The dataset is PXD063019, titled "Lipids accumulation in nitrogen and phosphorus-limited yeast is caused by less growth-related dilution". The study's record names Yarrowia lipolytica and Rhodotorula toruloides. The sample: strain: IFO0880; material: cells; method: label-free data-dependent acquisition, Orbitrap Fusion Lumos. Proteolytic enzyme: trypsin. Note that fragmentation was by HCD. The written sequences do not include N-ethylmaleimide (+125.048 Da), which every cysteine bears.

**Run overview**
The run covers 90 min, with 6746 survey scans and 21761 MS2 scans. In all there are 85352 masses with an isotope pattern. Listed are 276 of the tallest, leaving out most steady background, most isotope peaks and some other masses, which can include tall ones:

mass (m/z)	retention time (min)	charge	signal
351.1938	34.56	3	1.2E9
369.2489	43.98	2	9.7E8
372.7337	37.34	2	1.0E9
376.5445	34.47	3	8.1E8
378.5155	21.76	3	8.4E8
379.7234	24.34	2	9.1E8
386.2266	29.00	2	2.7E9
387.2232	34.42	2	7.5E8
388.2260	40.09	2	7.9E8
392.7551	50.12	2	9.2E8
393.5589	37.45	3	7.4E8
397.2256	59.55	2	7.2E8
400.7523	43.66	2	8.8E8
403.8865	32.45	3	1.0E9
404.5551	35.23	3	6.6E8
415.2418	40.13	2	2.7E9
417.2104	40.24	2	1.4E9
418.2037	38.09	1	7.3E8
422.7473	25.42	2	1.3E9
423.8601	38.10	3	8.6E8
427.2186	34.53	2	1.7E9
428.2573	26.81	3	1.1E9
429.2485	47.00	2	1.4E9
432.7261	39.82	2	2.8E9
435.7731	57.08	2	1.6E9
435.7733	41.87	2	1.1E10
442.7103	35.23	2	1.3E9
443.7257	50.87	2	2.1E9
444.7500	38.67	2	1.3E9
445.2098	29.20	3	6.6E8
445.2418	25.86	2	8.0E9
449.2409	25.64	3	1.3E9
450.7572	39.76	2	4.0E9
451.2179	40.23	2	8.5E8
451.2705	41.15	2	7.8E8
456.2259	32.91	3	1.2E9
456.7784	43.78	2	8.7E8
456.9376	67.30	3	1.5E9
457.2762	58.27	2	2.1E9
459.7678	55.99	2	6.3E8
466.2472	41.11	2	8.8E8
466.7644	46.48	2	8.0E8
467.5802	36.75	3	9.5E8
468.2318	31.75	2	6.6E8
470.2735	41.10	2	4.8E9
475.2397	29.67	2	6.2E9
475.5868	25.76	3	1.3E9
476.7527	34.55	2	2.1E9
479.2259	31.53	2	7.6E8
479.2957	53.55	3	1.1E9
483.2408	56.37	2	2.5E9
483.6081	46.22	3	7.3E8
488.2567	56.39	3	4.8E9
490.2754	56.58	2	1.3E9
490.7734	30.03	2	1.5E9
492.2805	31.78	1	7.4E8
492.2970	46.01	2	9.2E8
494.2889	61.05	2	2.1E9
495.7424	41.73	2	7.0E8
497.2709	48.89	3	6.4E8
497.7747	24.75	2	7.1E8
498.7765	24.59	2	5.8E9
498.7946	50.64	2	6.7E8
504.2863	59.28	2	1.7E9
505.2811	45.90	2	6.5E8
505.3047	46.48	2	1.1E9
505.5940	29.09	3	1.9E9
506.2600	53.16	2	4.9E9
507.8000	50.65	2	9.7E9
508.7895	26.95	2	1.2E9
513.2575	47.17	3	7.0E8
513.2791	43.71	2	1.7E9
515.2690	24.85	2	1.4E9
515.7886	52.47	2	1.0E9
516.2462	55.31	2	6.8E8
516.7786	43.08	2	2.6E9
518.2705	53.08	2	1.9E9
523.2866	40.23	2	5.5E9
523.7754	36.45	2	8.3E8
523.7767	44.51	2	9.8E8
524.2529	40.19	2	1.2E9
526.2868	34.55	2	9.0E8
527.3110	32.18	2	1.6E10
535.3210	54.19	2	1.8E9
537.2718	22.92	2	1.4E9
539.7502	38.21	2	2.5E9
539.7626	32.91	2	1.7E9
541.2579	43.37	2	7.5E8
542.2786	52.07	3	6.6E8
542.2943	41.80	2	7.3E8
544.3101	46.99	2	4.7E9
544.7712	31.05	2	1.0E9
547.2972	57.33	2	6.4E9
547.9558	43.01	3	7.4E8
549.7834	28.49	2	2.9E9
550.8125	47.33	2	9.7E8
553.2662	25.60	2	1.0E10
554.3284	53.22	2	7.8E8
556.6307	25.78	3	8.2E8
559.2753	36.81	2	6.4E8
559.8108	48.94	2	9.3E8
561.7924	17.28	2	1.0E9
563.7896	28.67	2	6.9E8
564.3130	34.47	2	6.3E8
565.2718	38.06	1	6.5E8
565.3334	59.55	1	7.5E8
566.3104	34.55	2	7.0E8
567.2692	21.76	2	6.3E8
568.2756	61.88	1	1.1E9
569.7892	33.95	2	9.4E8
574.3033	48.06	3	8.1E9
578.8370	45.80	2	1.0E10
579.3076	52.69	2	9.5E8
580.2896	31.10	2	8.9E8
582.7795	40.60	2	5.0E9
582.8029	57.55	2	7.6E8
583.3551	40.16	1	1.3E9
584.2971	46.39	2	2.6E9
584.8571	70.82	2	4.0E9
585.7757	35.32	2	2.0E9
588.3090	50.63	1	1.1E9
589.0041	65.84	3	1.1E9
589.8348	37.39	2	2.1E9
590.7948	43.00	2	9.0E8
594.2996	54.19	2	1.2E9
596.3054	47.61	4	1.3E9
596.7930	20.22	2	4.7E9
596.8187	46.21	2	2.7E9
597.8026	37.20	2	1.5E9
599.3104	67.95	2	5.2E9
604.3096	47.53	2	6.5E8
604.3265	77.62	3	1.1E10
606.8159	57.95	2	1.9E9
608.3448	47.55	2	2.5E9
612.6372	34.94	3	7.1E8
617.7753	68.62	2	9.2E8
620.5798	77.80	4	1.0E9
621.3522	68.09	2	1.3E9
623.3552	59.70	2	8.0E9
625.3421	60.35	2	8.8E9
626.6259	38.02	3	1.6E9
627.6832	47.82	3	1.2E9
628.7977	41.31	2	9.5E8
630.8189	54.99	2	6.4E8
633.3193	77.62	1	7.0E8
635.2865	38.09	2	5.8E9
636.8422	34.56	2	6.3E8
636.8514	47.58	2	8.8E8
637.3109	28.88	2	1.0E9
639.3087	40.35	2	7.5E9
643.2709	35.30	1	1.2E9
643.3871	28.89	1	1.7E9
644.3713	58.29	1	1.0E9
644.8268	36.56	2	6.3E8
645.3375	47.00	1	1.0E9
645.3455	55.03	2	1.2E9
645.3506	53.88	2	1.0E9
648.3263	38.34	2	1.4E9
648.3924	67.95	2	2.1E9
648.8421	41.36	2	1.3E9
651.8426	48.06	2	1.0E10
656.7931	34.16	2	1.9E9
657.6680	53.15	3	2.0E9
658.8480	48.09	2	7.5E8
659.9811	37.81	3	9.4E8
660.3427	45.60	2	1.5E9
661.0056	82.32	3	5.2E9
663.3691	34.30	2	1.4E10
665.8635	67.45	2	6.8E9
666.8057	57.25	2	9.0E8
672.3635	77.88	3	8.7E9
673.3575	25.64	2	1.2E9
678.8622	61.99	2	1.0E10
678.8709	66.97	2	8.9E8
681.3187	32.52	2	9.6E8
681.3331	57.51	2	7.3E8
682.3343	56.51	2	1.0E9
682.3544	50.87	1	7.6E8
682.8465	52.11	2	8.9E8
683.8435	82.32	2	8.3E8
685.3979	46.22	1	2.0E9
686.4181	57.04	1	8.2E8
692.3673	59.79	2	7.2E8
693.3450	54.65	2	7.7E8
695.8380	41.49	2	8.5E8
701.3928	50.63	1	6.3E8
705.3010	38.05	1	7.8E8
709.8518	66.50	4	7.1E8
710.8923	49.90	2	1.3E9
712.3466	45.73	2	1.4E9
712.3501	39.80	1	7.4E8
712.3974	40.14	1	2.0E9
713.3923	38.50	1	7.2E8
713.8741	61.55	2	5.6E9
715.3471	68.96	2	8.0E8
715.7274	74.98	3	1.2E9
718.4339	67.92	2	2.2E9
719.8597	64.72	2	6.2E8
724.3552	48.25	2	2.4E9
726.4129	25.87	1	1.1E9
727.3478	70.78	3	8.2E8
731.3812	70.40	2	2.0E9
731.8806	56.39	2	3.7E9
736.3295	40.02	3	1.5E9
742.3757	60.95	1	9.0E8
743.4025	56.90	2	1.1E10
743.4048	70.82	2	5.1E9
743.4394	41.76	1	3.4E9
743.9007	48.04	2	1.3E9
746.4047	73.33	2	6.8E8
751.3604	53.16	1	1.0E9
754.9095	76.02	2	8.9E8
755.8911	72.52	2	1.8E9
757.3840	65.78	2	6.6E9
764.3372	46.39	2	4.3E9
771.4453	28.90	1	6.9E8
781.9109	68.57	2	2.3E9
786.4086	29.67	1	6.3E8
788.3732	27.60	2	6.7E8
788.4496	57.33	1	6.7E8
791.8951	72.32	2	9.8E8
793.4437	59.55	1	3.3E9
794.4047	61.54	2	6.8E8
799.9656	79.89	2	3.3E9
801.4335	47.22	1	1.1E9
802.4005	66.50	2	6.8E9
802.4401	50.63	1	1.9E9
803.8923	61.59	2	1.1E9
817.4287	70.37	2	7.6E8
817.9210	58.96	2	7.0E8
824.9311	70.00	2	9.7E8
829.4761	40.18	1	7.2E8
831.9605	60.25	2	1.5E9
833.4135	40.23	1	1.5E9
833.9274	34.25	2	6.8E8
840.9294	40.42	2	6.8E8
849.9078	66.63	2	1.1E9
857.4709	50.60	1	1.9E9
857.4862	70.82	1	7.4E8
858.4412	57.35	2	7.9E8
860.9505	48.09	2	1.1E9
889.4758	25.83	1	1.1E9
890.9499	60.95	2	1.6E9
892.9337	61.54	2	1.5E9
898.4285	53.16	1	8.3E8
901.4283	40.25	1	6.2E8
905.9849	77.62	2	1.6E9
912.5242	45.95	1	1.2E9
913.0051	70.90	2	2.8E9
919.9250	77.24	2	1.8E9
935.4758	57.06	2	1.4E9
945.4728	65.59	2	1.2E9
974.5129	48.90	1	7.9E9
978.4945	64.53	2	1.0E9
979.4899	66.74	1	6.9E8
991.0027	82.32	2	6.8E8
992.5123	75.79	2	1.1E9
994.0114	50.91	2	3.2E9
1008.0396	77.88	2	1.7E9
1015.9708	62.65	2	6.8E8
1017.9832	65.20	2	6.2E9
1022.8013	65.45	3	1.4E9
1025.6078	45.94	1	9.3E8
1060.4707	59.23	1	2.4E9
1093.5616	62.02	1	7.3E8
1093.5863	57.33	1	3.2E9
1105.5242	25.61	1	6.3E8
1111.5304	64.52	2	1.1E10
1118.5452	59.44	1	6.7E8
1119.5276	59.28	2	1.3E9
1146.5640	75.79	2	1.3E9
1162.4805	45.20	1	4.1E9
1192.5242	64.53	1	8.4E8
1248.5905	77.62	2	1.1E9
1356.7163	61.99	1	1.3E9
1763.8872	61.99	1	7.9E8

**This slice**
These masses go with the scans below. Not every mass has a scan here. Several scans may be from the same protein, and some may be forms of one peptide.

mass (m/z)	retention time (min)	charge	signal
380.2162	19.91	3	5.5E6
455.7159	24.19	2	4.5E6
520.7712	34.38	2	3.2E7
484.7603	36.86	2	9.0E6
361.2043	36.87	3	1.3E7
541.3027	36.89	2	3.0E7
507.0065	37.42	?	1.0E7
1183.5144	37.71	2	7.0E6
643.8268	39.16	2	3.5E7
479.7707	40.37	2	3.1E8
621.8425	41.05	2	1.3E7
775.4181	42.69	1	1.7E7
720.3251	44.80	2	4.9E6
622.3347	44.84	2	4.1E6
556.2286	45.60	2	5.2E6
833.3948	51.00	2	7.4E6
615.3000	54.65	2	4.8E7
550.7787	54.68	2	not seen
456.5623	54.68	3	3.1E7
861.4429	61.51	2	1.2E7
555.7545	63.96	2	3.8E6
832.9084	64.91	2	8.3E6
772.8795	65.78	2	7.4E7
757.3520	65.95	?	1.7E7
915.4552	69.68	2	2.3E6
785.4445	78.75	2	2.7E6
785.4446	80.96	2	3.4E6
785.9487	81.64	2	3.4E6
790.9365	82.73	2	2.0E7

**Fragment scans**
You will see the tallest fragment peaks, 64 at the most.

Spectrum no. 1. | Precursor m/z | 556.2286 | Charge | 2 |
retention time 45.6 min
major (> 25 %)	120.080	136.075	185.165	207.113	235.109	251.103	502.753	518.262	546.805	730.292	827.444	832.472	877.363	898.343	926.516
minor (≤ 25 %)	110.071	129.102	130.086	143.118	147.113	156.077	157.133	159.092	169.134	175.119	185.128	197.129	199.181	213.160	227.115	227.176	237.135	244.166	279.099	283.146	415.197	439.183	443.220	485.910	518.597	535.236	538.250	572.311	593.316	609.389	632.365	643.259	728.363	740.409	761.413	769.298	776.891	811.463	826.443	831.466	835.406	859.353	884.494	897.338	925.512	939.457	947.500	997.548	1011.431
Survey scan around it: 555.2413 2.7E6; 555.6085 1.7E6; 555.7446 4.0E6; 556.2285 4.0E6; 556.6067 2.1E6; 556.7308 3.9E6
ID: AYFSCTSAH (very high, 99%)
Source protein: Succinate dehydrogenase [ubiquinone] flavoprotein subunit, mitochondrial (AAT19DRAFT_16281, A0A2T0A2W7)
Peak assignments:
m/z 110.071: imm. H
m/z 120.080: imm. F
m/z 136.075: imm. Y
m/z 156.077: y_1
m/z 207.113: a_2
m/z 227.115: y_2
m/z 235.109: b_2
m/z 415.197: y_4
m/z 439.183: y_7++
m/z 643.259: y_5
m/z 730.292: y_6
m/z 859.353: y_7-H2O
m/z 877.363: y_7

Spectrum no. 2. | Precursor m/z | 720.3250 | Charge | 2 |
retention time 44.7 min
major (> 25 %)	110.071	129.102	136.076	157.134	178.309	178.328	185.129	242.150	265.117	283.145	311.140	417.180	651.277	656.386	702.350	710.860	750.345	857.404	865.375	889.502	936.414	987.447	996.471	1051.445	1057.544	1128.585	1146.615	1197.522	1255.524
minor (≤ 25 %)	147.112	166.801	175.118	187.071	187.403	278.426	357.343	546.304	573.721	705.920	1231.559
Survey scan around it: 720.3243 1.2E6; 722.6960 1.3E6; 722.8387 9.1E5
ID: LAGFDADVENM[Oxidation]GGK (very high, 99%)
Source protein: RNA helicase (FGENESH: predicted gene_1.663, A0A0K3C877)
Peak assignments:
m/z 129.102: y_1-H2O
m/z 147.112: y_1
m/z 157.134: a_2
m/z 185.129: b_2
m/z 242.150: b_3
m/z 651.277: y_6
m/z 750.345: y_7
m/z 865.375: y_8
m/z 936.414: y_9
m/z 1051.445: y_10
m/z 1255.524: y_12

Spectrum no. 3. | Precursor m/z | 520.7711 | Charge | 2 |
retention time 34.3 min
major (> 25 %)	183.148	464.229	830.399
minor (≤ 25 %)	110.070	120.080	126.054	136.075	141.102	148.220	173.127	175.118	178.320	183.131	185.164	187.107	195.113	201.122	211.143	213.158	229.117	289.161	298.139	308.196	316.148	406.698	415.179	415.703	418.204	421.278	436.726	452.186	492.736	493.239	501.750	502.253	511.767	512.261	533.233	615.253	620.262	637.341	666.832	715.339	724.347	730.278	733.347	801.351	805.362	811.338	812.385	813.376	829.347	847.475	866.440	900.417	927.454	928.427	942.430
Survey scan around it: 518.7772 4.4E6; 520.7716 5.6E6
ID: LPPLSDENR (very high, 99%)
Source protein: RNA helicase (FGENESH: predicted gene_1.663, A0A0K3C877)
Peak assignments:
m/z 173.127: int. LS-CO
m/z 175.118: y_1
m/z 183.148: a_2
m/z 195.113: int. PP
m/z 201.122: int. LS
m/z 211.143: b_2
m/z 289.161: y_2
m/z 298.139: int. LSD-H2O
m/z 308.196: b_3
m/z 316.148: int. LSD
m/z 406.698: y_7-H2O++
m/z 415.703: y_7++
m/z 418.204: y_3
m/z 421.278: b_4
m/z 464.229: y_8++
m/z 511.767: parent-H2O++
m/z 512.261: parent-NH3++
m/z 533.233: y_4
m/z 620.262: y_5
m/z 715.339: y_6-H2O
m/z 733.347: y_6
m/z 812.385: y_7-H2O
m/z 813.376: y_7-NH3
m/z 830.399: y_7
m/z 927.454: y_8

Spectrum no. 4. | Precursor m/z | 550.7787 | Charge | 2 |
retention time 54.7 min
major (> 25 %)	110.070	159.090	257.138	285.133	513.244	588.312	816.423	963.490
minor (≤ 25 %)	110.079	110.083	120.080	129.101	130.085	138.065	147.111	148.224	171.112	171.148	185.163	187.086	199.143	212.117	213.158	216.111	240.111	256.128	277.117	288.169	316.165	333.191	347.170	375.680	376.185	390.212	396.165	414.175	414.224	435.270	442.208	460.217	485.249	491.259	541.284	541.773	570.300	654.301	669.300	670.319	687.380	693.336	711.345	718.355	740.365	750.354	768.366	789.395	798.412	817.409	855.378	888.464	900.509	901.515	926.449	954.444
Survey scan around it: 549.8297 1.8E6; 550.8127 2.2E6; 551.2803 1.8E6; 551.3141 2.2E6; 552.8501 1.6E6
ID: HFEVPTGWK (very high, 99%)
Source protein: phosphoglucomutase (alpha-D-glucose-1,6-bisphosphate-dependent) (FGENESH: predicted gene_11.240, A0A0K3CLR6)
Peak assignments:
m/z 110.070: imm. H
m/z 120.080: imm. F
m/z 129.101: y_1-H2O
m/z 130.085: y_1-NH3
m/z 147.111: y_1
m/z 159.090: imm. W
m/z 256.128: int. PTG
m/z 257.138: a_2
m/z 277.117: int. FE
m/z 285.133: b_2
m/z 316.165: y_2-NH3
m/z 333.191: y_2
m/z 347.170: b_6-H2O++
m/z 375.680: b_7-H2O++
m/z 376.185: int. FEV
m/z 390.212: y_3
m/z 396.165: b_3-H2O
m/z 414.175: b_3
m/z 442.208: int. PTGW
m/z 485.249: a_4
m/z 491.259: y_4
m/z 513.244: b_4
m/z 541.773: parent-H2O++
m/z 570.300: y_5-H2O
m/z 588.312: y_5
m/z 687.380: y_6
m/z 693.336: b_6-H2O
m/z 711.345: b_6
m/z 740.365: a_7
m/z 750.354: b_7-H2O
m/z 768.366: b_7
m/z 798.412: y_7-H2O
m/z 816.423: y_7
m/z 926.449: a_8
m/z 954.444: b_8
m/z 963.490: y_8

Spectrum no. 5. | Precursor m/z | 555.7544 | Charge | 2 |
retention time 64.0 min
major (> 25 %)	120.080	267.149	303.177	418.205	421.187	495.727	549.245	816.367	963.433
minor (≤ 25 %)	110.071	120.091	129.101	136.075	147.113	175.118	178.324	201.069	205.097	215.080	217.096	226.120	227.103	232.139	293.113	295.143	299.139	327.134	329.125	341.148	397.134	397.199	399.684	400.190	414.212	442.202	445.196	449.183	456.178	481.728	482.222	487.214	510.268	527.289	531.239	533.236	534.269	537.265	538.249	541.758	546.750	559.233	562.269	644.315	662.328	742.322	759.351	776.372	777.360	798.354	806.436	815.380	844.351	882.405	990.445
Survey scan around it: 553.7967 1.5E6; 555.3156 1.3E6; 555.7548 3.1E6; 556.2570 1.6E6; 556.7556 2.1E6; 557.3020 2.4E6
ID: FFGN[Ammonia-loss]LMDAGR (moderate, 75%)
Source protein: phosphoglucomutase (alpha-D-glucose-1,6-bisphosphate-dependent) (FGENESH: predicted gene_11.240, A0A0K3CLR6), if the peptide is right
Peak assignments:
m/z 120.080: imm. F
m/z 175.118: y_1
m/z 205.097: int. FG
m/z 232.139: y_2
m/z 267.149: a_2
m/z 295.143: b_2
m/z 303.177: y_3
m/z 399.684: y_8-H2O++
m/z 400.190: y_4-H2O
m/z 418.205: y_4
m/z 421.187: a_4
m/z 449.183: b_4
m/z 482.222: y_9++
m/z 531.239: y_5-H2O
m/z 534.269: a_5
m/z 546.750: parent-H2O++
m/z 549.245: y_5
m/z 562.269: b_5
m/z 644.315: y_6-H2O
m/z 662.328: y_6
m/z 742.322: y_7-NH3
m/z 759.351: y_7
m/z 798.354: y_8-H2O
m/z 816.367: y_8
m/z 963.433: y_9

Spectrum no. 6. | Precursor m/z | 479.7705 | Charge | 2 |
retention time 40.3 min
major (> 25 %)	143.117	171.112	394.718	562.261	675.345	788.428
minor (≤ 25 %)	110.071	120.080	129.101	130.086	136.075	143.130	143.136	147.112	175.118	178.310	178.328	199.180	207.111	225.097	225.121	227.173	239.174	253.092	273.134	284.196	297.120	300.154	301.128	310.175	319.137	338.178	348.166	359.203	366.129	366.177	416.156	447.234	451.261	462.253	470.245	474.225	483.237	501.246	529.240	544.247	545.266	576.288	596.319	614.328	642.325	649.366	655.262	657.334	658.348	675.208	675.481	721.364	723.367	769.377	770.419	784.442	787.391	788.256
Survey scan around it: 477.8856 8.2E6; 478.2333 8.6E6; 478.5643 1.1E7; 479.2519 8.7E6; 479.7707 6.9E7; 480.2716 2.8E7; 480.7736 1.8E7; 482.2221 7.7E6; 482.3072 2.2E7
ID: GLLLDHYK (very high, 99%)
Source protein: phosphoglucomutase (alpha-D-glucose-1,6-bisphosphate-dependent) (FGENESH: predicted gene_11.240, A0A0K3CLR6)
Peak assignments:
m/z 110.071: imm. H
m/z 129.101: y_1-H2O
m/z 130.086: y_1-NH3
m/z 136.075: imm. Y
m/z 143.117: a_2
m/z 147.112: y_1
m/z 171.112: b_2
m/z 199.180: int. LL-CO
m/z 225.097: int. DH-CO
m/z 227.173: int. LL
m/z 253.092: int. DH
m/z 273.134: int. HY-CO
m/z 284.196: b_3
m/z 301.128: int. HY
m/z 310.175: y_2
m/z 338.178: y_5++
m/z 366.177: int. LDH
m/z 394.718: y_6++
m/z 416.156: int. DHY
m/z 447.234: y_3
m/z 451.261: y_7++
m/z 529.240: int. LDHY
m/z 544.247: y_4-H2O
m/z 562.261: y_4
m/z 649.366: b_6
m/z 657.334: y_5-H2O
m/z 675.345: y_5
m/z 770.419: y_6-H2O
m/z 788.428: y_6

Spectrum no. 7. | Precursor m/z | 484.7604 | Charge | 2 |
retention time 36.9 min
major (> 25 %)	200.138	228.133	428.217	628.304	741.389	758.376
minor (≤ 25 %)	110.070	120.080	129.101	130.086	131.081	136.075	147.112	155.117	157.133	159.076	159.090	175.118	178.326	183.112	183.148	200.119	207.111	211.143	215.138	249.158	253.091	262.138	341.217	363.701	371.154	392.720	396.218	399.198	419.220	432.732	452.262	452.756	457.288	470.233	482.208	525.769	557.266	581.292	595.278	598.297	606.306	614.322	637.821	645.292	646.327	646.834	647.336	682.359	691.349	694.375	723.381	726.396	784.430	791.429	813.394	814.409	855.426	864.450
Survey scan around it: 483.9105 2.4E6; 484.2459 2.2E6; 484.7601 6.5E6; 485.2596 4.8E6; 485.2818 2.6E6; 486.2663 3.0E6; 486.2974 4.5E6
ID: NILASAHDK (very high, 98%)
Source protein: phosphoglucomutase (alpha-D-glucose-1,6-bisphosphate-dependent) (FGENESH: predicted gene_11.240, A0A0K3CLR6)
Peak assignments:
m/z 110.070: imm. H
m/z 129.101: y_1-H2O
m/z 130.086: y_1-NH3
m/z 131.081: int. AS-CO
m/z 147.112: y_1
m/z 159.076: int. AS
m/z 200.138: a_2
m/z 228.133: b_2
m/z 253.091: int. HD
m/z 262.138: y_2
m/z 341.217: b_3
m/z 399.198: y_3
m/z 470.233: y_4
m/z 557.266: y_5
m/z 628.304: y_6
m/z 723.381: y_7-H2O
m/z 741.389: y_7

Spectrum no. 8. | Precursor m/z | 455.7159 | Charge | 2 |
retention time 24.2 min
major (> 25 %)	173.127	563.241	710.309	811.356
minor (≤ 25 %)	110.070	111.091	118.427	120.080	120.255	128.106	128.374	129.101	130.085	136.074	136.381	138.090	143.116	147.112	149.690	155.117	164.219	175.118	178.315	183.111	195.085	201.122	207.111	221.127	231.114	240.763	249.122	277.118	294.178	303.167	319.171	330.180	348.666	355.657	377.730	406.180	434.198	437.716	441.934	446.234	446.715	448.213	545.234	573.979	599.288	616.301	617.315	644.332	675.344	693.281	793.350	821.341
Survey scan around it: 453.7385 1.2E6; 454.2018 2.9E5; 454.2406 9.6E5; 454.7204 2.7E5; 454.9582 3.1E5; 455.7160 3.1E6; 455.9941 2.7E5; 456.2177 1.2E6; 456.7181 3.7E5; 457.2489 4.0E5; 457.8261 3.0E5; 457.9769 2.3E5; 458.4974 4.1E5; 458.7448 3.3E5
ID: VTFEDGSR (very high, 99%)
Source protein: phosphoglucomutase (alpha-D-glucose-1,6-bisphosphate-dependent) (FGENESH: predicted gene_11.240, A0A0K3CLR6)
Peak assignments:
m/z 120.080: imm. F
m/z 173.127: a_2
m/z 175.118: y_1
m/z 183.111: b_2-H2O
m/z 201.122: b_2
m/z 221.127: int. TF-CO
m/z 231.114: int. TF-H2O
m/z 249.122: int. TF
m/z 277.118: int. FE
m/z 319.171: y_3
m/z 330.180: b_3-H2O
m/z 355.657: y_6++
m/z 406.180: y_7++
m/z 434.198: y_4
m/z 545.234: y_5-H2O
m/z 563.241: y_5
m/z 693.281: y_6-NH3
m/z 710.309: y_6
m/z 793.350: y_7-H2O
m/z 811.356: y_7

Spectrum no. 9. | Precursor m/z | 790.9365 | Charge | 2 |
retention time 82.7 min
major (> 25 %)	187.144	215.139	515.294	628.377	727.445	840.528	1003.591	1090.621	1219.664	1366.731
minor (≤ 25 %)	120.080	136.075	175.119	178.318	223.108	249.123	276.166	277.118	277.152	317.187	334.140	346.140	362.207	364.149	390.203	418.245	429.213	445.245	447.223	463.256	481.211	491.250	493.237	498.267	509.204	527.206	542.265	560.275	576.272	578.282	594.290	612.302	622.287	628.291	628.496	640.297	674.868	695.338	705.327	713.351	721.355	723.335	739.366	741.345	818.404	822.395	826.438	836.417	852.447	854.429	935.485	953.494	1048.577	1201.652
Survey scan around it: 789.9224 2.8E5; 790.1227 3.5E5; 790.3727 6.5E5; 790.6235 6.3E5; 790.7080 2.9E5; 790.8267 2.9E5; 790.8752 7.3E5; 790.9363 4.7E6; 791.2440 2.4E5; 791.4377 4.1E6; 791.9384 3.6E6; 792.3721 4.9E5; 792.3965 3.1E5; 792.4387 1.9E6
ID: TIFESYLVIPAATR (very high, 99%)
Source protein: Voltage gated chloride channel domain-containing protein (FGENESH: predicted gene_8.508, A0A0K3CJH0)
Peak assignments:
m/z 120.080: imm. F
m/z 136.075: imm. Y
m/z 175.119: y_1
m/z 187.144: a_2
m/z 215.139: b_2
m/z 249.123: int. FE-CO
m/z 276.166: y_2
m/z 277.118: int. FE
m/z 277.152: int. YL
m/z 346.140: int. FES-H2O
m/z 362.207: b_3
m/z 364.149: int. FES
m/z 390.203: int. IFE
m/z 463.256: a_4
m/z 491.250: b_4
m/z 498.267: y_5-NH3
m/z 515.294: y_5
m/z 560.275: b_5-H2O
m/z 578.282: b_5
m/z 628.377: y_6
m/z 674.868: y_12-H2O++
m/z 713.351: a_6
m/z 723.335: b_6-H2O
m/z 727.445: y_7
m/z 741.345: b_6
m/z 826.438: a_7
m/z 836.417: b_7-H2O
m/z 840.528: y_8
m/z 854.429: b_7
m/z 935.485: b_8-H2O
m/z 953.494: b_8
m/z 1003.591: y_9
m/z 1048.577: b_9-H2O
m/z 1090.621: y_10
m/z 1201.652: y_11-H2O
m/z 1219.664: y_11
m/z 1366.731: y_12

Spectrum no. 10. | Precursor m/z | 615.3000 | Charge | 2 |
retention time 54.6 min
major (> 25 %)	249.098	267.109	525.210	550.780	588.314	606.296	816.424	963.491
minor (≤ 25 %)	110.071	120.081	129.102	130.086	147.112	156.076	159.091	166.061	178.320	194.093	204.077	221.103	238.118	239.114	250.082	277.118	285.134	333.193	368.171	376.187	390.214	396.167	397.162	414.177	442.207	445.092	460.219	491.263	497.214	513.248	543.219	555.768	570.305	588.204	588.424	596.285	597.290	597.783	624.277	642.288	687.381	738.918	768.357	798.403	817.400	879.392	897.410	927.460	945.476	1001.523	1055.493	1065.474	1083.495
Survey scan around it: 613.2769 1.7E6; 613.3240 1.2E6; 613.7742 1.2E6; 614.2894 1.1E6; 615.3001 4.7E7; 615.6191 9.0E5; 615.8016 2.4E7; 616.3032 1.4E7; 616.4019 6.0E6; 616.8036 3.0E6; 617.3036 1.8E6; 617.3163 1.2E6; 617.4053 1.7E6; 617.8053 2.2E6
Against scan 4, this peptide measures about 129.04 Da heavier. Shared peaks include scan 4's y_1, y_2, y_3, y_4, y_5, y_6, y_7 and y_8. Shifted by that mass: that scan's b_2 to 414.177 (b_3 here), b_3 to 543.219 (b_4 here), b_4 to 642.288 (b_5 here), b_7 to 897.410 (b_8 here), b_8 to 1083.495 (b_9 here).
ID: EHFEVPTGWK (very high, 99%)
Source protein: phosphoglucomutase (alpha-D-glucose-1,6-bisphosphate-dependent) (FGENESH: predicted gene_11.240, A0A0K3CLR6)
Peak assignments:
m/z 110.071: imm. H
m/z 120.081: imm. F
m/z 129.102: y_1-H2O
m/z 130.086: y_1-NH3
m/z 147.112: y_1
m/z 159.091: imm. W
m/z 239.114: a_2
m/z 249.098: b_2-H2O
m/z 267.109: b_2
m/z 277.118: int. FE
m/z 285.134: int. HF
m/z 333.193: y_2
m/z 376.187: int. FEV
m/z 390.214: y_3
m/z 396.167: b_3-H2O
m/z 414.177: b_3
m/z 442.207: int. PTGW
m/z 491.263: y_4
m/z 513.248: int. HFEV
m/z 525.210: b_4-H2O
m/z 543.219: b_4
m/z 550.780: y_9++
m/z 570.305: y_5-H2O
m/z 588.314: y_5
m/z 606.296: parent-H2O++
m/z 624.277: b_5-H2O
m/z 642.288: b_5
m/z 687.381: y_6
m/z 816.424: y_7
m/z 879.392: b_8-H2O
m/z 897.410: b_8
m/z 945.476: y_8-H2O
m/z 963.491: y_8
m/z 1055.493: a_9
m/z 1065.474: b_9-H2O
m/z 1083.495: b_9

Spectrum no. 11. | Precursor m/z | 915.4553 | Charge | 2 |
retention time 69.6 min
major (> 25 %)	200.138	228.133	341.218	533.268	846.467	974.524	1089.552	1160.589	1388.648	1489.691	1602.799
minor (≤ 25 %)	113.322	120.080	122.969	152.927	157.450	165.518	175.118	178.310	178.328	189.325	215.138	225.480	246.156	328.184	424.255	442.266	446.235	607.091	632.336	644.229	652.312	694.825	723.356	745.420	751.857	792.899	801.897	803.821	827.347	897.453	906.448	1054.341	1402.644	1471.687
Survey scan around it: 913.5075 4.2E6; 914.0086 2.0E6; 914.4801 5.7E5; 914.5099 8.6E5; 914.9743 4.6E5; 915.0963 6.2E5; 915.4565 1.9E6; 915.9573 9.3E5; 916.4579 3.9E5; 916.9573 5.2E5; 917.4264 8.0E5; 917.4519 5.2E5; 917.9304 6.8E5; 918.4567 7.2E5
ID: NLLTCADQTIVSAEAR (very high, 99%)
Source protein: Succinate dehydrogenase [ubiquinone] flavoprotein subunit, mitochondrial (AAT19DRAFT_16281, A0A2T0A2W7)
Peak assignments:
m/z 175.118: y_1
m/z 200.138: a_2
m/z 215.138: int. LT
m/z 228.133: b_2
m/z 246.156: y_2
m/z 341.218: b_3
m/z 424.255: b_4-H2O
m/z 442.266: b_4
m/z 446.235: y_4
m/z 533.268: y_5
m/z 632.336: y_6
m/z 652.312: b_5-H2O
m/z 694.825: y_12++
m/z 723.356: b_6-H2O
m/z 745.420: y_7
m/z 801.897: y_14++
m/z 846.467: y_8
m/z 906.448: parent-H2O++
m/z 974.524: y_9
m/z 1089.552: y_10
m/z 1160.589: y_11
m/z 1388.648: y_12
m/z 1471.687: y_13-H2O
m/z 1489.691: y_13

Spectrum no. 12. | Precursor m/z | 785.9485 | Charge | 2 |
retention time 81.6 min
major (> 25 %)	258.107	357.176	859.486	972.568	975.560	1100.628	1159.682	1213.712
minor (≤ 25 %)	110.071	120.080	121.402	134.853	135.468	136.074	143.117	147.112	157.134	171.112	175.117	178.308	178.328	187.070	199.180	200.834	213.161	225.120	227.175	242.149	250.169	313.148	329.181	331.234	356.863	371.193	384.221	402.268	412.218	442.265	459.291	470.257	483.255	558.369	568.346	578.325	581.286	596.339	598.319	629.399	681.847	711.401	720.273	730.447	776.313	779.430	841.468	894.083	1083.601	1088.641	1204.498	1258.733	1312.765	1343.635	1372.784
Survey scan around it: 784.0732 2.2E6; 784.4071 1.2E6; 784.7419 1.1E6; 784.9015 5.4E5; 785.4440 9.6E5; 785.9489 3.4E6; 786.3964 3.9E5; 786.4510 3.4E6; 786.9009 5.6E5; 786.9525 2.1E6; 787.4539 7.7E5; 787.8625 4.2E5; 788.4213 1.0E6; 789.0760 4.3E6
ID: GEAVIQLETAVGAAIK picked at isotope +1 (very high, 99%)
Source protein: UTP--glucose-1-phosphate uridylyltransferase (FGENESH: predicted gene_17.195, A0A0K3CVX1)
Peak assignments:
m/z 143.117: int. AV-CO
m/z 147.112: y_1
m/z 171.112: int. AV
m/z 187.070: b_2
m/z 213.161: int. VI
m/z 242.149: int. IQ
m/z 258.107: b_3
m/z 329.181: a_4
m/z 331.234: y_3
m/z 357.176: b_4
m/z 371.193: int. QLE
m/z 402.268: y_4
m/z 442.265: y_5-NH3
m/z 459.291: y_5
m/z 470.257: b_5
m/z 581.286: b_6-NH3
m/z 598.319: b_6
m/z 629.399: y_7
m/z 711.401: b_7
m/z 730.447: y_8
m/z 841.468: y_9-H2O
m/z 859.486: y_9
m/z 972.568: y_10
m/z 1083.601: y_11-NH3
m/z 1100.628: y_11
m/z 1213.712: y_12
m/z 1312.765: y_13

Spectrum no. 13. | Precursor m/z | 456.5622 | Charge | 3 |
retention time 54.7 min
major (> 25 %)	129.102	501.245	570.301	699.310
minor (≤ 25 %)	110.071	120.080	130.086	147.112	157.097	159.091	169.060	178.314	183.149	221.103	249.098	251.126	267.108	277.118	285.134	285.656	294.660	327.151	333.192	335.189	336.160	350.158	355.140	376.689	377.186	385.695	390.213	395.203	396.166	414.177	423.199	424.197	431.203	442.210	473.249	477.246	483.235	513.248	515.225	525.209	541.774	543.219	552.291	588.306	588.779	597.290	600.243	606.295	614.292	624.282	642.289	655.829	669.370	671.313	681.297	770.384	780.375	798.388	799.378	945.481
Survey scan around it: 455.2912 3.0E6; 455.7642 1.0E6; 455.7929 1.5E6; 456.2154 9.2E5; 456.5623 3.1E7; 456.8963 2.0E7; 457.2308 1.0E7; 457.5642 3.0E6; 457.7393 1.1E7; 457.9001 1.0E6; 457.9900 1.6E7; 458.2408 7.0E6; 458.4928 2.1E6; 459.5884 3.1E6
ID: no confident match

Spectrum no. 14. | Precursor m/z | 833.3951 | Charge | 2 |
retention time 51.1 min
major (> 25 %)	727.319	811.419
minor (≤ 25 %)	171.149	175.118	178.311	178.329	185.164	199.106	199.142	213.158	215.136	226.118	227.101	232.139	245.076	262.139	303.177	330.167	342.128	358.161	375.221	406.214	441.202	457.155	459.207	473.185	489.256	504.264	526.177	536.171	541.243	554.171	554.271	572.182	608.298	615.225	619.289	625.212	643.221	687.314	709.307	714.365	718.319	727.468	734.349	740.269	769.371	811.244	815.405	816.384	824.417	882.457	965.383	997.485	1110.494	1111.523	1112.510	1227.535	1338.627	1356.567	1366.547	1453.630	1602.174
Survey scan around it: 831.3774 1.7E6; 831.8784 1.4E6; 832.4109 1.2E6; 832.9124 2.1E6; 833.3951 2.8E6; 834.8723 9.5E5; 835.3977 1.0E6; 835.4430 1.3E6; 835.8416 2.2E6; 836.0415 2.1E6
ID: LVPEDDDAPPQWAGR (very high, 99%)
Source protein: Voltage gated chloride channel domain-containing protein (FGENESH: predicted gene_8.508, A0A0K3CJH0)
Peak assignments:
m/z 175.118: y_1
m/z 185.164: a_2
m/z 199.106: int. PE-CO
m/z 213.158: b_2
m/z 226.118: int. PQ
m/z 227.101: int. PE
m/z 232.139: y_2
m/z 245.076: int. ED
m/z 303.177: y_3
m/z 342.128: int. PED
m/z 406.214: y_7++
m/z 457.155: int. PEDD
m/z 489.256: y_4
m/z 572.182: int. PEDDD
m/z 643.221: int. PEDDDA
m/z 714.365: y_6
m/z 718.319: y_13-H2O++
m/z 727.319: y_13++
m/z 811.419: y_7
m/z 882.457: y_8
m/z 997.485: y_9
m/z 1112.510: y_10
m/z 1227.535: y_11
m/z 1356.567: y_12
m/z 1453.630: y_13

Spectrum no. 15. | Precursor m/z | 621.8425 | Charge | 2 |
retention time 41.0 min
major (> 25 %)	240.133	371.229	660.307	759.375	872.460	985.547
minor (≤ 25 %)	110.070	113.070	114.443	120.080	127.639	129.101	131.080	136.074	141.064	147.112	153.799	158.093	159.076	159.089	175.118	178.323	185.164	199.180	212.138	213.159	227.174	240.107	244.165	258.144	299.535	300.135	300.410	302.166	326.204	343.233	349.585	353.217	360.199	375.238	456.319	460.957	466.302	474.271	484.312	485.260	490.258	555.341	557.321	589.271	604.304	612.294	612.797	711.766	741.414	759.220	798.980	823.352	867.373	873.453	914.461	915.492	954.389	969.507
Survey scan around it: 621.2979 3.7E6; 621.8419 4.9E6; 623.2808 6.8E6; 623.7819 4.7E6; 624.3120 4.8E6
ID: GTVIIVANDGQR (very high, 99%)
Source protein: UTP--glucose-1-phosphate uridylyltransferase (FGENESH: predicted gene_17.195, A0A0K3CVX1)
Peak assignments:
m/z 131.080: a_2
m/z 141.064: b_2-H2O
m/z 158.093: y_1-NH3
m/z 159.076: b_2
m/z 175.118: y_1
m/z 185.164: int. VI-CO
m/z 199.180: int. II-CO
m/z 213.159: int. VI
m/z 227.174: int. II
m/z 240.133: b_3-H2O
m/z 258.144: b_3
m/z 343.233: a_4
m/z 353.217: b_4-H2O
m/z 360.199: y_3
m/z 371.229: b_4
m/z 456.319: a_5
m/z 466.302: b_5-H2O
m/z 484.312: b_5
m/z 589.271: y_5
m/z 660.307: y_6
m/z 759.375: y_7
m/z 872.460: y_8
m/z 985.547: y_9

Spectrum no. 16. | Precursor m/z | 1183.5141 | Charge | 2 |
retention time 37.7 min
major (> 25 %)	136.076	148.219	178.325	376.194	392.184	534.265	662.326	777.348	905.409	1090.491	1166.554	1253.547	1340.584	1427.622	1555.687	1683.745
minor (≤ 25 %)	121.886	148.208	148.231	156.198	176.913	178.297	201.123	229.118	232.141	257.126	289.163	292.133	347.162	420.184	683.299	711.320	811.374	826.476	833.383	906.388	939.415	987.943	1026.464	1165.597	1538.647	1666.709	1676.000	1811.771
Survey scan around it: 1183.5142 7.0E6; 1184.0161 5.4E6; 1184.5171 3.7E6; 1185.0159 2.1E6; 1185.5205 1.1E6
ID: DLYYQQQSSYGQQN[Deamidated]GAGTSGGR (very high, 99%)
Source protein: RNA helicase (FGENESH: predicted gene_1.663, A0A0K3C877)
Peak assignments:
m/z 136.076: imm. Y
m/z 201.123: a_2
m/z 229.118: b_2
m/z 232.141: y_2
m/z 257.126: int. QQ
m/z 289.163: y_3
m/z 292.133: int. YQ
m/z 376.194: y_4
m/z 392.184: b_3
m/z 534.265: y_6
m/z 662.326: y_8
m/z 683.299: b_5
m/z 777.348: y_9
m/z 811.374: b_6
m/z 905.409: y_10
m/z 906.388: y_18++
m/z 939.415: b_7
m/z 987.943: y_19++
m/z 1026.464: b_8
m/z 1090.491: y_12
m/z 1253.547: y_13
m/z 1340.584: y_14
m/z 1427.622: y_15
m/z 1538.647: y_16-NH3
m/z 1555.687: y_16
m/z 1666.709: y_17-NH3
m/z 1683.745: y_17
m/z 1811.771: y_18

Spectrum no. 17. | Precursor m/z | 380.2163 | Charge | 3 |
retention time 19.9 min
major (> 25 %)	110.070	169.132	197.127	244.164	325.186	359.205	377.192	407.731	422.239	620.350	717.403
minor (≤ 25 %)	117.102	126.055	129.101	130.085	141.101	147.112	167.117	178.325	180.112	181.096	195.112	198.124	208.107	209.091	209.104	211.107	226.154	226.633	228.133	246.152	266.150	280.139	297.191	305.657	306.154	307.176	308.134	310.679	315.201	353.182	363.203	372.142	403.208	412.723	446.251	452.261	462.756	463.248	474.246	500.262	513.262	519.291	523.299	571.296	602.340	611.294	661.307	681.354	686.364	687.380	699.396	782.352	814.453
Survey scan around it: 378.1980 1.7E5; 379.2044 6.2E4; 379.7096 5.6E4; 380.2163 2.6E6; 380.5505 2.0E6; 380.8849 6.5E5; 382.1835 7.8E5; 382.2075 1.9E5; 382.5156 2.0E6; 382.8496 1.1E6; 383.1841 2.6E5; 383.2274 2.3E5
ID: PVQPPPAHAPK (very high, 99%)
Source protein: Voltage gated chloride channel domain-containing protein (FGENESH: predicted gene_8.508, A0A0K3CJH0)
Peak assignments:
m/z 110.070: imm. H
m/z 129.101: y_1-H2O
m/z 130.085: y_1-NH3
m/z 147.112: y_1
m/z 167.117: int. PP-CO
m/z 169.132: a_2
m/z 195.112: int. PP
m/z 197.127: b_2
m/z 209.104: int. AH
m/z 226.154: y_2-H2O
m/z 226.633: y_4++
m/z 228.133: int. VQ
m/z 244.164: y_2
m/z 266.150: int. PPA
m/z 280.139: int. AHA
m/z 297.191: a_3
m/z 306.154: int. PAH
m/z 307.176: b_3-H2O
m/z 310.679: y_6++
m/z 315.201: y_3
m/z 325.186: b_3
m/z 359.205: y_7++
m/z 363.203: int. PPPA
m/z 377.192: int. PAHA
m/z 403.208: int. PPAH
m/z 407.731: y_8++
m/z 412.723: b_8++
m/z 422.239: b_4
m/z 452.261: y_4
m/z 463.248: y_9-NH3++
m/z 474.246: int. PPAHA
m/z 500.262: int. PPPAH
m/z 519.291: b_5
m/z 523.299: y_5
m/z 571.296: int. PPPAHA
m/z 620.350: y_6
m/z 687.380: b_7
m/z 717.403: y_7
m/z 814.453: y_8

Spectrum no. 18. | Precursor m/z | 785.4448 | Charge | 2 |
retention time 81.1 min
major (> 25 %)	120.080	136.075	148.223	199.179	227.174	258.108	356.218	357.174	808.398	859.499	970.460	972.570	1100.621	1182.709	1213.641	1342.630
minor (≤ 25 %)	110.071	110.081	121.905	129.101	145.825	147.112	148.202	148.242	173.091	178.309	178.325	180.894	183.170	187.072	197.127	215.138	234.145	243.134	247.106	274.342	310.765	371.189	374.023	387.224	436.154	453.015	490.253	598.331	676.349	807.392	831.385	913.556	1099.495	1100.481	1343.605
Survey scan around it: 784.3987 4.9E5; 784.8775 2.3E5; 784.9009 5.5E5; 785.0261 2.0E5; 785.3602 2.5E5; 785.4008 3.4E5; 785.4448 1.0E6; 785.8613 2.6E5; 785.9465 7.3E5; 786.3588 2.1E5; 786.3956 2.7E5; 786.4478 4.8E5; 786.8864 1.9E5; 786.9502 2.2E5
ID: GEAVIQLETAVGAAIK (high, 90%)
Source protein: UTP--glucose-1-phosphate uridylyltransferase (FGENESH: predicted gene_17.195, A0A0K3CVX1)
Peak assignments:
m/z 129.101: y_1-H2O
m/z 147.112: y_1
m/z 187.072: b_2
m/z 258.108: b_3
m/z 357.174: b_4
m/z 598.331: b_6
m/z 859.499: y_9
m/z 972.570: y_10
m/z 1100.621: y_11

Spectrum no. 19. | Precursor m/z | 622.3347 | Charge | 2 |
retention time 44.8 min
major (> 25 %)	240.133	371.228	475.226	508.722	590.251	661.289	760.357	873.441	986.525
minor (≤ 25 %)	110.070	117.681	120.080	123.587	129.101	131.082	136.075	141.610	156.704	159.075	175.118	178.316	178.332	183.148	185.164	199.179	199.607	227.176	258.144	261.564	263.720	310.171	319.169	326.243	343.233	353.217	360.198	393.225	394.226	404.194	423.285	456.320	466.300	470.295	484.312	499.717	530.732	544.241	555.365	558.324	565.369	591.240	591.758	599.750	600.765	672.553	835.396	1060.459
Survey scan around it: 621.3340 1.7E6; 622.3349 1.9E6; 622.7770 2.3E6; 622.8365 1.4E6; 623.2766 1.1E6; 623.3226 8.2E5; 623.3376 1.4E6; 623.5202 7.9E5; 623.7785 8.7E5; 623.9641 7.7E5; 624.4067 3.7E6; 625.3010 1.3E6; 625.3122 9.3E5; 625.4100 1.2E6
Relative to scan 15, this peptide measures about 0.98 Da heavier. The peaks in common include that scan's b_2, b_3, b_4, b_5, y_1 and y_3. Moved by the same mass: scan 15's y_5 to 590.251, y_6 to 661.289, y_7 to 760.357, y_8 to 873.441, y_9 to 986.525.
ID: GTVIIVAN[Deamidated]DGQR (very high, 99%)
Source protein: UTP--glucose-1-phosphate uridylyltransferase (FGENESH: predicted gene_17.195, A0A0K3CVX1)
Peak assignments:
m/z 131.082: a_2
m/z 159.075: b_2
m/z 175.118: y_1
m/z 199.179: int. II-CO
m/z 227.176: int. II
m/z 240.133: b_3-H2O
m/z 258.144: b_3
m/z 326.243: int. VII
m/z 343.233: a_4
m/z 353.217: b_4-H2O
m/z 360.198: y_3
m/z 371.228: b_4
m/z 456.320: a_5
m/z 466.300: b_5-H2O
m/z 475.226: y_4
m/z 484.312: b_5
m/z 565.369: b_6-H2O
m/z 590.251: y_5
m/z 661.289: y_6
m/z 760.357: y_7
m/z 873.441: y_8
m/z 986.525: y_9

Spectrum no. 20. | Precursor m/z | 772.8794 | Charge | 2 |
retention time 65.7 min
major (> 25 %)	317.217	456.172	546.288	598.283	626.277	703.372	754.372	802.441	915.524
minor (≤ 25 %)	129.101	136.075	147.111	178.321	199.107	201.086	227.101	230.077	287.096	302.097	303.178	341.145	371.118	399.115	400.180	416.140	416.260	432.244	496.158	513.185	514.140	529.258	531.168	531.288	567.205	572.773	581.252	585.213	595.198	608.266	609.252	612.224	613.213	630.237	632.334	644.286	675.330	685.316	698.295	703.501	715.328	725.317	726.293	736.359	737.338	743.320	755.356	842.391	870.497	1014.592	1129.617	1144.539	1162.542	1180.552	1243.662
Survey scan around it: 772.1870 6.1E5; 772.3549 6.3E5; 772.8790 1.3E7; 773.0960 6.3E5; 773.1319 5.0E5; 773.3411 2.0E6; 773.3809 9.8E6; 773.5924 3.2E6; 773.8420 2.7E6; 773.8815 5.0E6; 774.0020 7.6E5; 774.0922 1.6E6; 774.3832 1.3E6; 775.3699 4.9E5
ID: N[Deamidated]GENDVLVATDLAGR (high, 95%)
Source protein: RNA helicase (FGENESH: predicted gene_1.663, A0A0K3C877)
Peak assignments:
m/z 230.077: int. ND
m/z 302.097: b_3
m/z 303.178: y_3
m/z 399.115: b_4-NH3
m/z 416.140: b_4
m/z 416.260: y_4
m/z 514.140: b_5-NH3
m/z 531.168: b_5
m/z 531.288: y_5
m/z 612.224: b_6-H2O
m/z 613.213: b_6-NH3
m/z 630.237: b_6
m/z 632.334: y_6
m/z 703.372: y_7
m/z 715.328: a_7
m/z 725.317: b_7-H2O
m/z 726.293: b_7-NH3
m/z 743.320: b_7
m/z 802.441: y_8
m/z 842.391: b_8
m/z 915.524: y_9
m/z 1014.592: y_10
m/z 1129.617: y_11
m/z 1243.662: y_12

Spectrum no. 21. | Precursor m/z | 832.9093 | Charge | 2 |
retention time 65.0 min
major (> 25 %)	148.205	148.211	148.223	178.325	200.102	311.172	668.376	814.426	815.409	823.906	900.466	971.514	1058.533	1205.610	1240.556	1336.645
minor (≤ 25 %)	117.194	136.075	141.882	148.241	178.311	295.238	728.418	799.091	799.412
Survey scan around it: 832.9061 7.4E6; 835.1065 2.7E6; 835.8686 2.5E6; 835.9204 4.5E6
ID: QTVMFSATMPPAVER (very high, 99%)
Source protein: RNA helicase (FGENESH: predicted gene_1.663, A0A0K3C877)
Peak assignments:
m/z 311.172: b_3-H2O
m/z 668.376: y_6
m/z 799.412: y_7
m/z 823.906: parent-H2O++
m/z 900.466: y_8
m/z 971.514: y_9
m/z 1058.533: y_10
m/z 1205.610: y_11
m/z 1336.645: y_12

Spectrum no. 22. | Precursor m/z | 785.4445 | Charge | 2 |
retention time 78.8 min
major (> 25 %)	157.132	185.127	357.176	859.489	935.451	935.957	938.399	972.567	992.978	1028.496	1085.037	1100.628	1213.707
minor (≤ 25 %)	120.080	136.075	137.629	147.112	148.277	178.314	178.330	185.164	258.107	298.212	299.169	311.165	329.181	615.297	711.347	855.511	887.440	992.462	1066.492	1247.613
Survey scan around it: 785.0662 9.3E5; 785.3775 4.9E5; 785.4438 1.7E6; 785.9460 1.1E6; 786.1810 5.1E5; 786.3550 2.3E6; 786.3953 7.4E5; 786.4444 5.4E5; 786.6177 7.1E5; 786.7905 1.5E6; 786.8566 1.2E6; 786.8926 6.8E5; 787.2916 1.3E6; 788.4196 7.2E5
Same precursor as scan 18, but 2 min earlier. Shared peaks include that scan's b_3, b_4, y_1, y_9, y_10 and y_11.
ID: GEAVIQLETAVGAAIK (high, 90%)
Source protein: UTP--glucose-1-phosphate uridylyltransferase (FGENESH: predicted gene_17.195, A0A0K3CVX1)
Peak assignments:
m/z 147.112: y_1
m/z 258.107: b_3
m/z 299.169: int. AVGA
m/z 329.181: a_4
m/z 357.176: b_4
m/z 859.489: y_9
m/z 972.567: y_10
m/z 1100.628: y_11
m/z 1213.707: y_12

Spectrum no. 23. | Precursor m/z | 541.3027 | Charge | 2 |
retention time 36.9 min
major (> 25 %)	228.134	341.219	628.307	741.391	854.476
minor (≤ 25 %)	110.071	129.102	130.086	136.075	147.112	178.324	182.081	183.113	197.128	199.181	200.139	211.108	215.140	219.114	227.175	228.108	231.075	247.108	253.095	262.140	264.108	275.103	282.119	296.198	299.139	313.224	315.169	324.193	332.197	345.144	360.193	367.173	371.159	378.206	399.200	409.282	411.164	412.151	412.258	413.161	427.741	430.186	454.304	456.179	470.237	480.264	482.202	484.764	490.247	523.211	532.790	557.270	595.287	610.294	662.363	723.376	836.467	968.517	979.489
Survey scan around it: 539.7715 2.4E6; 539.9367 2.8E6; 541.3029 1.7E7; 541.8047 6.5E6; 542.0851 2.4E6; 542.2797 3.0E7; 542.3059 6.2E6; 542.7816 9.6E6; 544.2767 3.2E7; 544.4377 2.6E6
Relative to scan 7, this peptide measures about 113.08 Da heavier. The two peak together, so the shorter may have broken off the longer in the ion source. Shared peaks include that scan's y_1, y_2, y_3, y_4, y_5, y_6 and y_7. Shifted by that mass: that scan's b_2 to 341.219 (b_3 here), b_3 to 454.304 (b_4 here).
ID: LNILASAHDK (very high, 99%)
Source protein: phosphoglucomutase (alpha-D-glucose-1,6-bisphosphate-dependent) (FGENESH: predicted gene_11.240, A0A0K3CLR6)
Peak assignments:
m/z 110.071: imm. H
m/z 129.102: y_1-H2O
m/z 130.086: y_1-NH3
m/z 147.112: y_1
m/z 199.181: int. IL-CO
m/z 200.139: a_2
m/z 211.108: b_2-NH3
m/z 227.175: int. IL
m/z 228.134: b_2
m/z 253.095: int. HD
m/z 262.140: y_2
m/z 313.224: a_3
m/z 324.193: b_3-NH3
m/z 341.219: b_3
m/z 367.173: int. ASAH
m/z 399.200: y_3
m/z 411.164: int. SAHD
m/z 412.258: int. NILA
m/z 427.741: y_8++
m/z 454.304: b_4
m/z 470.237: y_4
m/z 484.764: y_9++
m/z 532.790: parent-NH3++
m/z 557.270: y_5
m/z 610.294: y_6-H2O
m/z 628.307: y_6
m/z 723.376: y_7-H2O
m/z 741.391: y_7
m/z 836.467: y_8-H2O
m/z 854.476: y_8
m/z 968.517: y_9

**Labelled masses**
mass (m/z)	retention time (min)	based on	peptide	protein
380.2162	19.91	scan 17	PVQPPPAHAPK	Voltage gated chloride channel domain-containing protein (A0A0K3CJH0)
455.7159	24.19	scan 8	VTFEDGSR	phosphoglucomutase (alpha-D-glucose-1,6-bisphosphate-dependent) (A0A0K3CLR6)
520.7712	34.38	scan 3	LPPLSDENR	RNA helicase (A0A0K3C877)
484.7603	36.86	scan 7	NILASAHDK	phosphoglucomutase (alpha-D-glucose-1,6-bisphosphate-dependent) (A0A0K3CLR6)
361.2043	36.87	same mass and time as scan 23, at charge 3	LNILASAHDK	phosphoglucomutase (alpha-D-glucose-1,6-bisphosphate-dependent) (A0A0K3CLR6)
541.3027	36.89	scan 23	LNILASAHDK	phosphoglucomutase (alpha-D-glucose-1,6-bisphosphate-dependent) (A0A0K3CLR6)
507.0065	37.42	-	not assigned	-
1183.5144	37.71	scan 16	DLYYQQQSSYGQQN[Deamidated]GAGTSGGR	RNA helicase (A0A0K3C877)
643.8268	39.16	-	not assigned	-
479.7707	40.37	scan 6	GLLLDHYK	phosphoglucomutase (alpha-D-glucose-1,6-bisphosphate-dependent) (A0A0K3CLR6)
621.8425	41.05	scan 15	GTVIIVANDGQR	UTP--glucose-1-phosphate uridylyltransferase (A0A0K3CVX1)
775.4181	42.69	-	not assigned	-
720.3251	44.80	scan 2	LAGFDADVENM[Oxidation]GGK	RNA helicase (A0A0K3C877)
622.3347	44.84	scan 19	GTVIIVAN[Deamidated]DGQR	UTP--glucose-1-phosphate uridylyltransferase (A0A0K3CVX1)
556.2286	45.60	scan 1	AYFSCTSAH	Succinate dehydrogenase [ubiquinone] flavoprotein subunit, mitochondrial (A0A2T0A2W7)
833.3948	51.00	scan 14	LVPEDDDAPPQWAGR	Voltage gated chloride channel domain-containing protein (A0A0K3CJH0)
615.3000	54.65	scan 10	EHFEVPTGWK	phosphoglucomutase (alpha-D-glucose-1,6-bisphosphate-dependent) (A0A0K3CLR6)
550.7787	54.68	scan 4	HFEVPTGWK	phosphoglucomutase (alpha-D-glucose-1,6-bisphosphate-dependent) (A0A0K3CLR6)
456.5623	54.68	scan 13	not assigned	-
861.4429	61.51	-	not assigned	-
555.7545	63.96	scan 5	FFGN[Ammonia-loss]LMDAGR (uncertain)	phosphoglucomutase (alpha-D-glucose-1,6-bisphosphate-dependent) (A0A0K3CLR6), if the peptide is right
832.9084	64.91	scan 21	QTVMFSATMPPAVER	RNA helicase (A0A0K3C877)
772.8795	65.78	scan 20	N[Deamidated]GENDVLVATDLAGR	RNA helicase (A0A0K3C877)
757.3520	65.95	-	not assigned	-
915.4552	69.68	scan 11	NLLTCADQTIVSAEAR	Succinate dehydrogenase [ubiquinone] flavoprotein subunit, mitochondrial (A0A2T0A2W7)
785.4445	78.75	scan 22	GEAVIQLETAVGAAIK	UTP--glucose-1-phosphate uridylyltransferase (A0A0K3CVX1)
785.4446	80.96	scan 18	GEAVIQLETAVGAAIK	UTP--glucose-1-phosphate uridylyltransferase (A0A0K3CVX1)
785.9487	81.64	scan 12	GEAVIQLETAVGAAIK picked at isotope +1	UTP--glucose-1-phosphate uridylyltransferase (A0A0K3CVX1)
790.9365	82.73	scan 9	TIFESYLVIPAATR	Voltage gated chloride channel domain-containing protein (A0A0K3CJH0)

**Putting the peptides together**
- Scans 1 and 11: 2 peptides of Succinate dehydrogenase [ubiquinone] flavoprotein subunit, mitochondrial (AAT19DRAFT_16281, A0A2T0A2W7). These scans cover residues 251-259 and 560-575 of its 717 residues.
- Scans 2, 3, 16, 20 and 21: 5 peptides of RNA helicase (FGENESH: predicted gene_1.663, A0A0K3C877). These scans cover residues 74-95, 407-420, 530-538, 684-698 and 797-811 of its 903 residues.
- Scans 4, 6, 7, 8, 10 and 23: 6 peptides of phosphoglucomutase (alpha-D-glucose-1,6-bisphosphate-dependent) (FGENESH: predicted gene_11.240, A0A0K3CLR6). These scans cover residues 1563-1572, 1611-1620, 1627-1634 and 1710-1717 of its 2206 residues. Scan 5 may belong here too.
- Scans 9, 14 and 17: 3 peptides of Voltage gated chloride channel domain-containing protein (FGENESH: predicted gene_8.508, A0A0K3CJH0). These scans cover residues 121-131, 191-204 and 225-239 of its 260 residues.
- Scans 12, 15, 18, 19 and 22: 2 peptides of UTP--glucose-1-phosphate uridylyltransferase (FGENESH: predicted gene_17.195, A0A0K3CVX1). These scans cover residues 350-365 and 462-473 of its 1046 residues.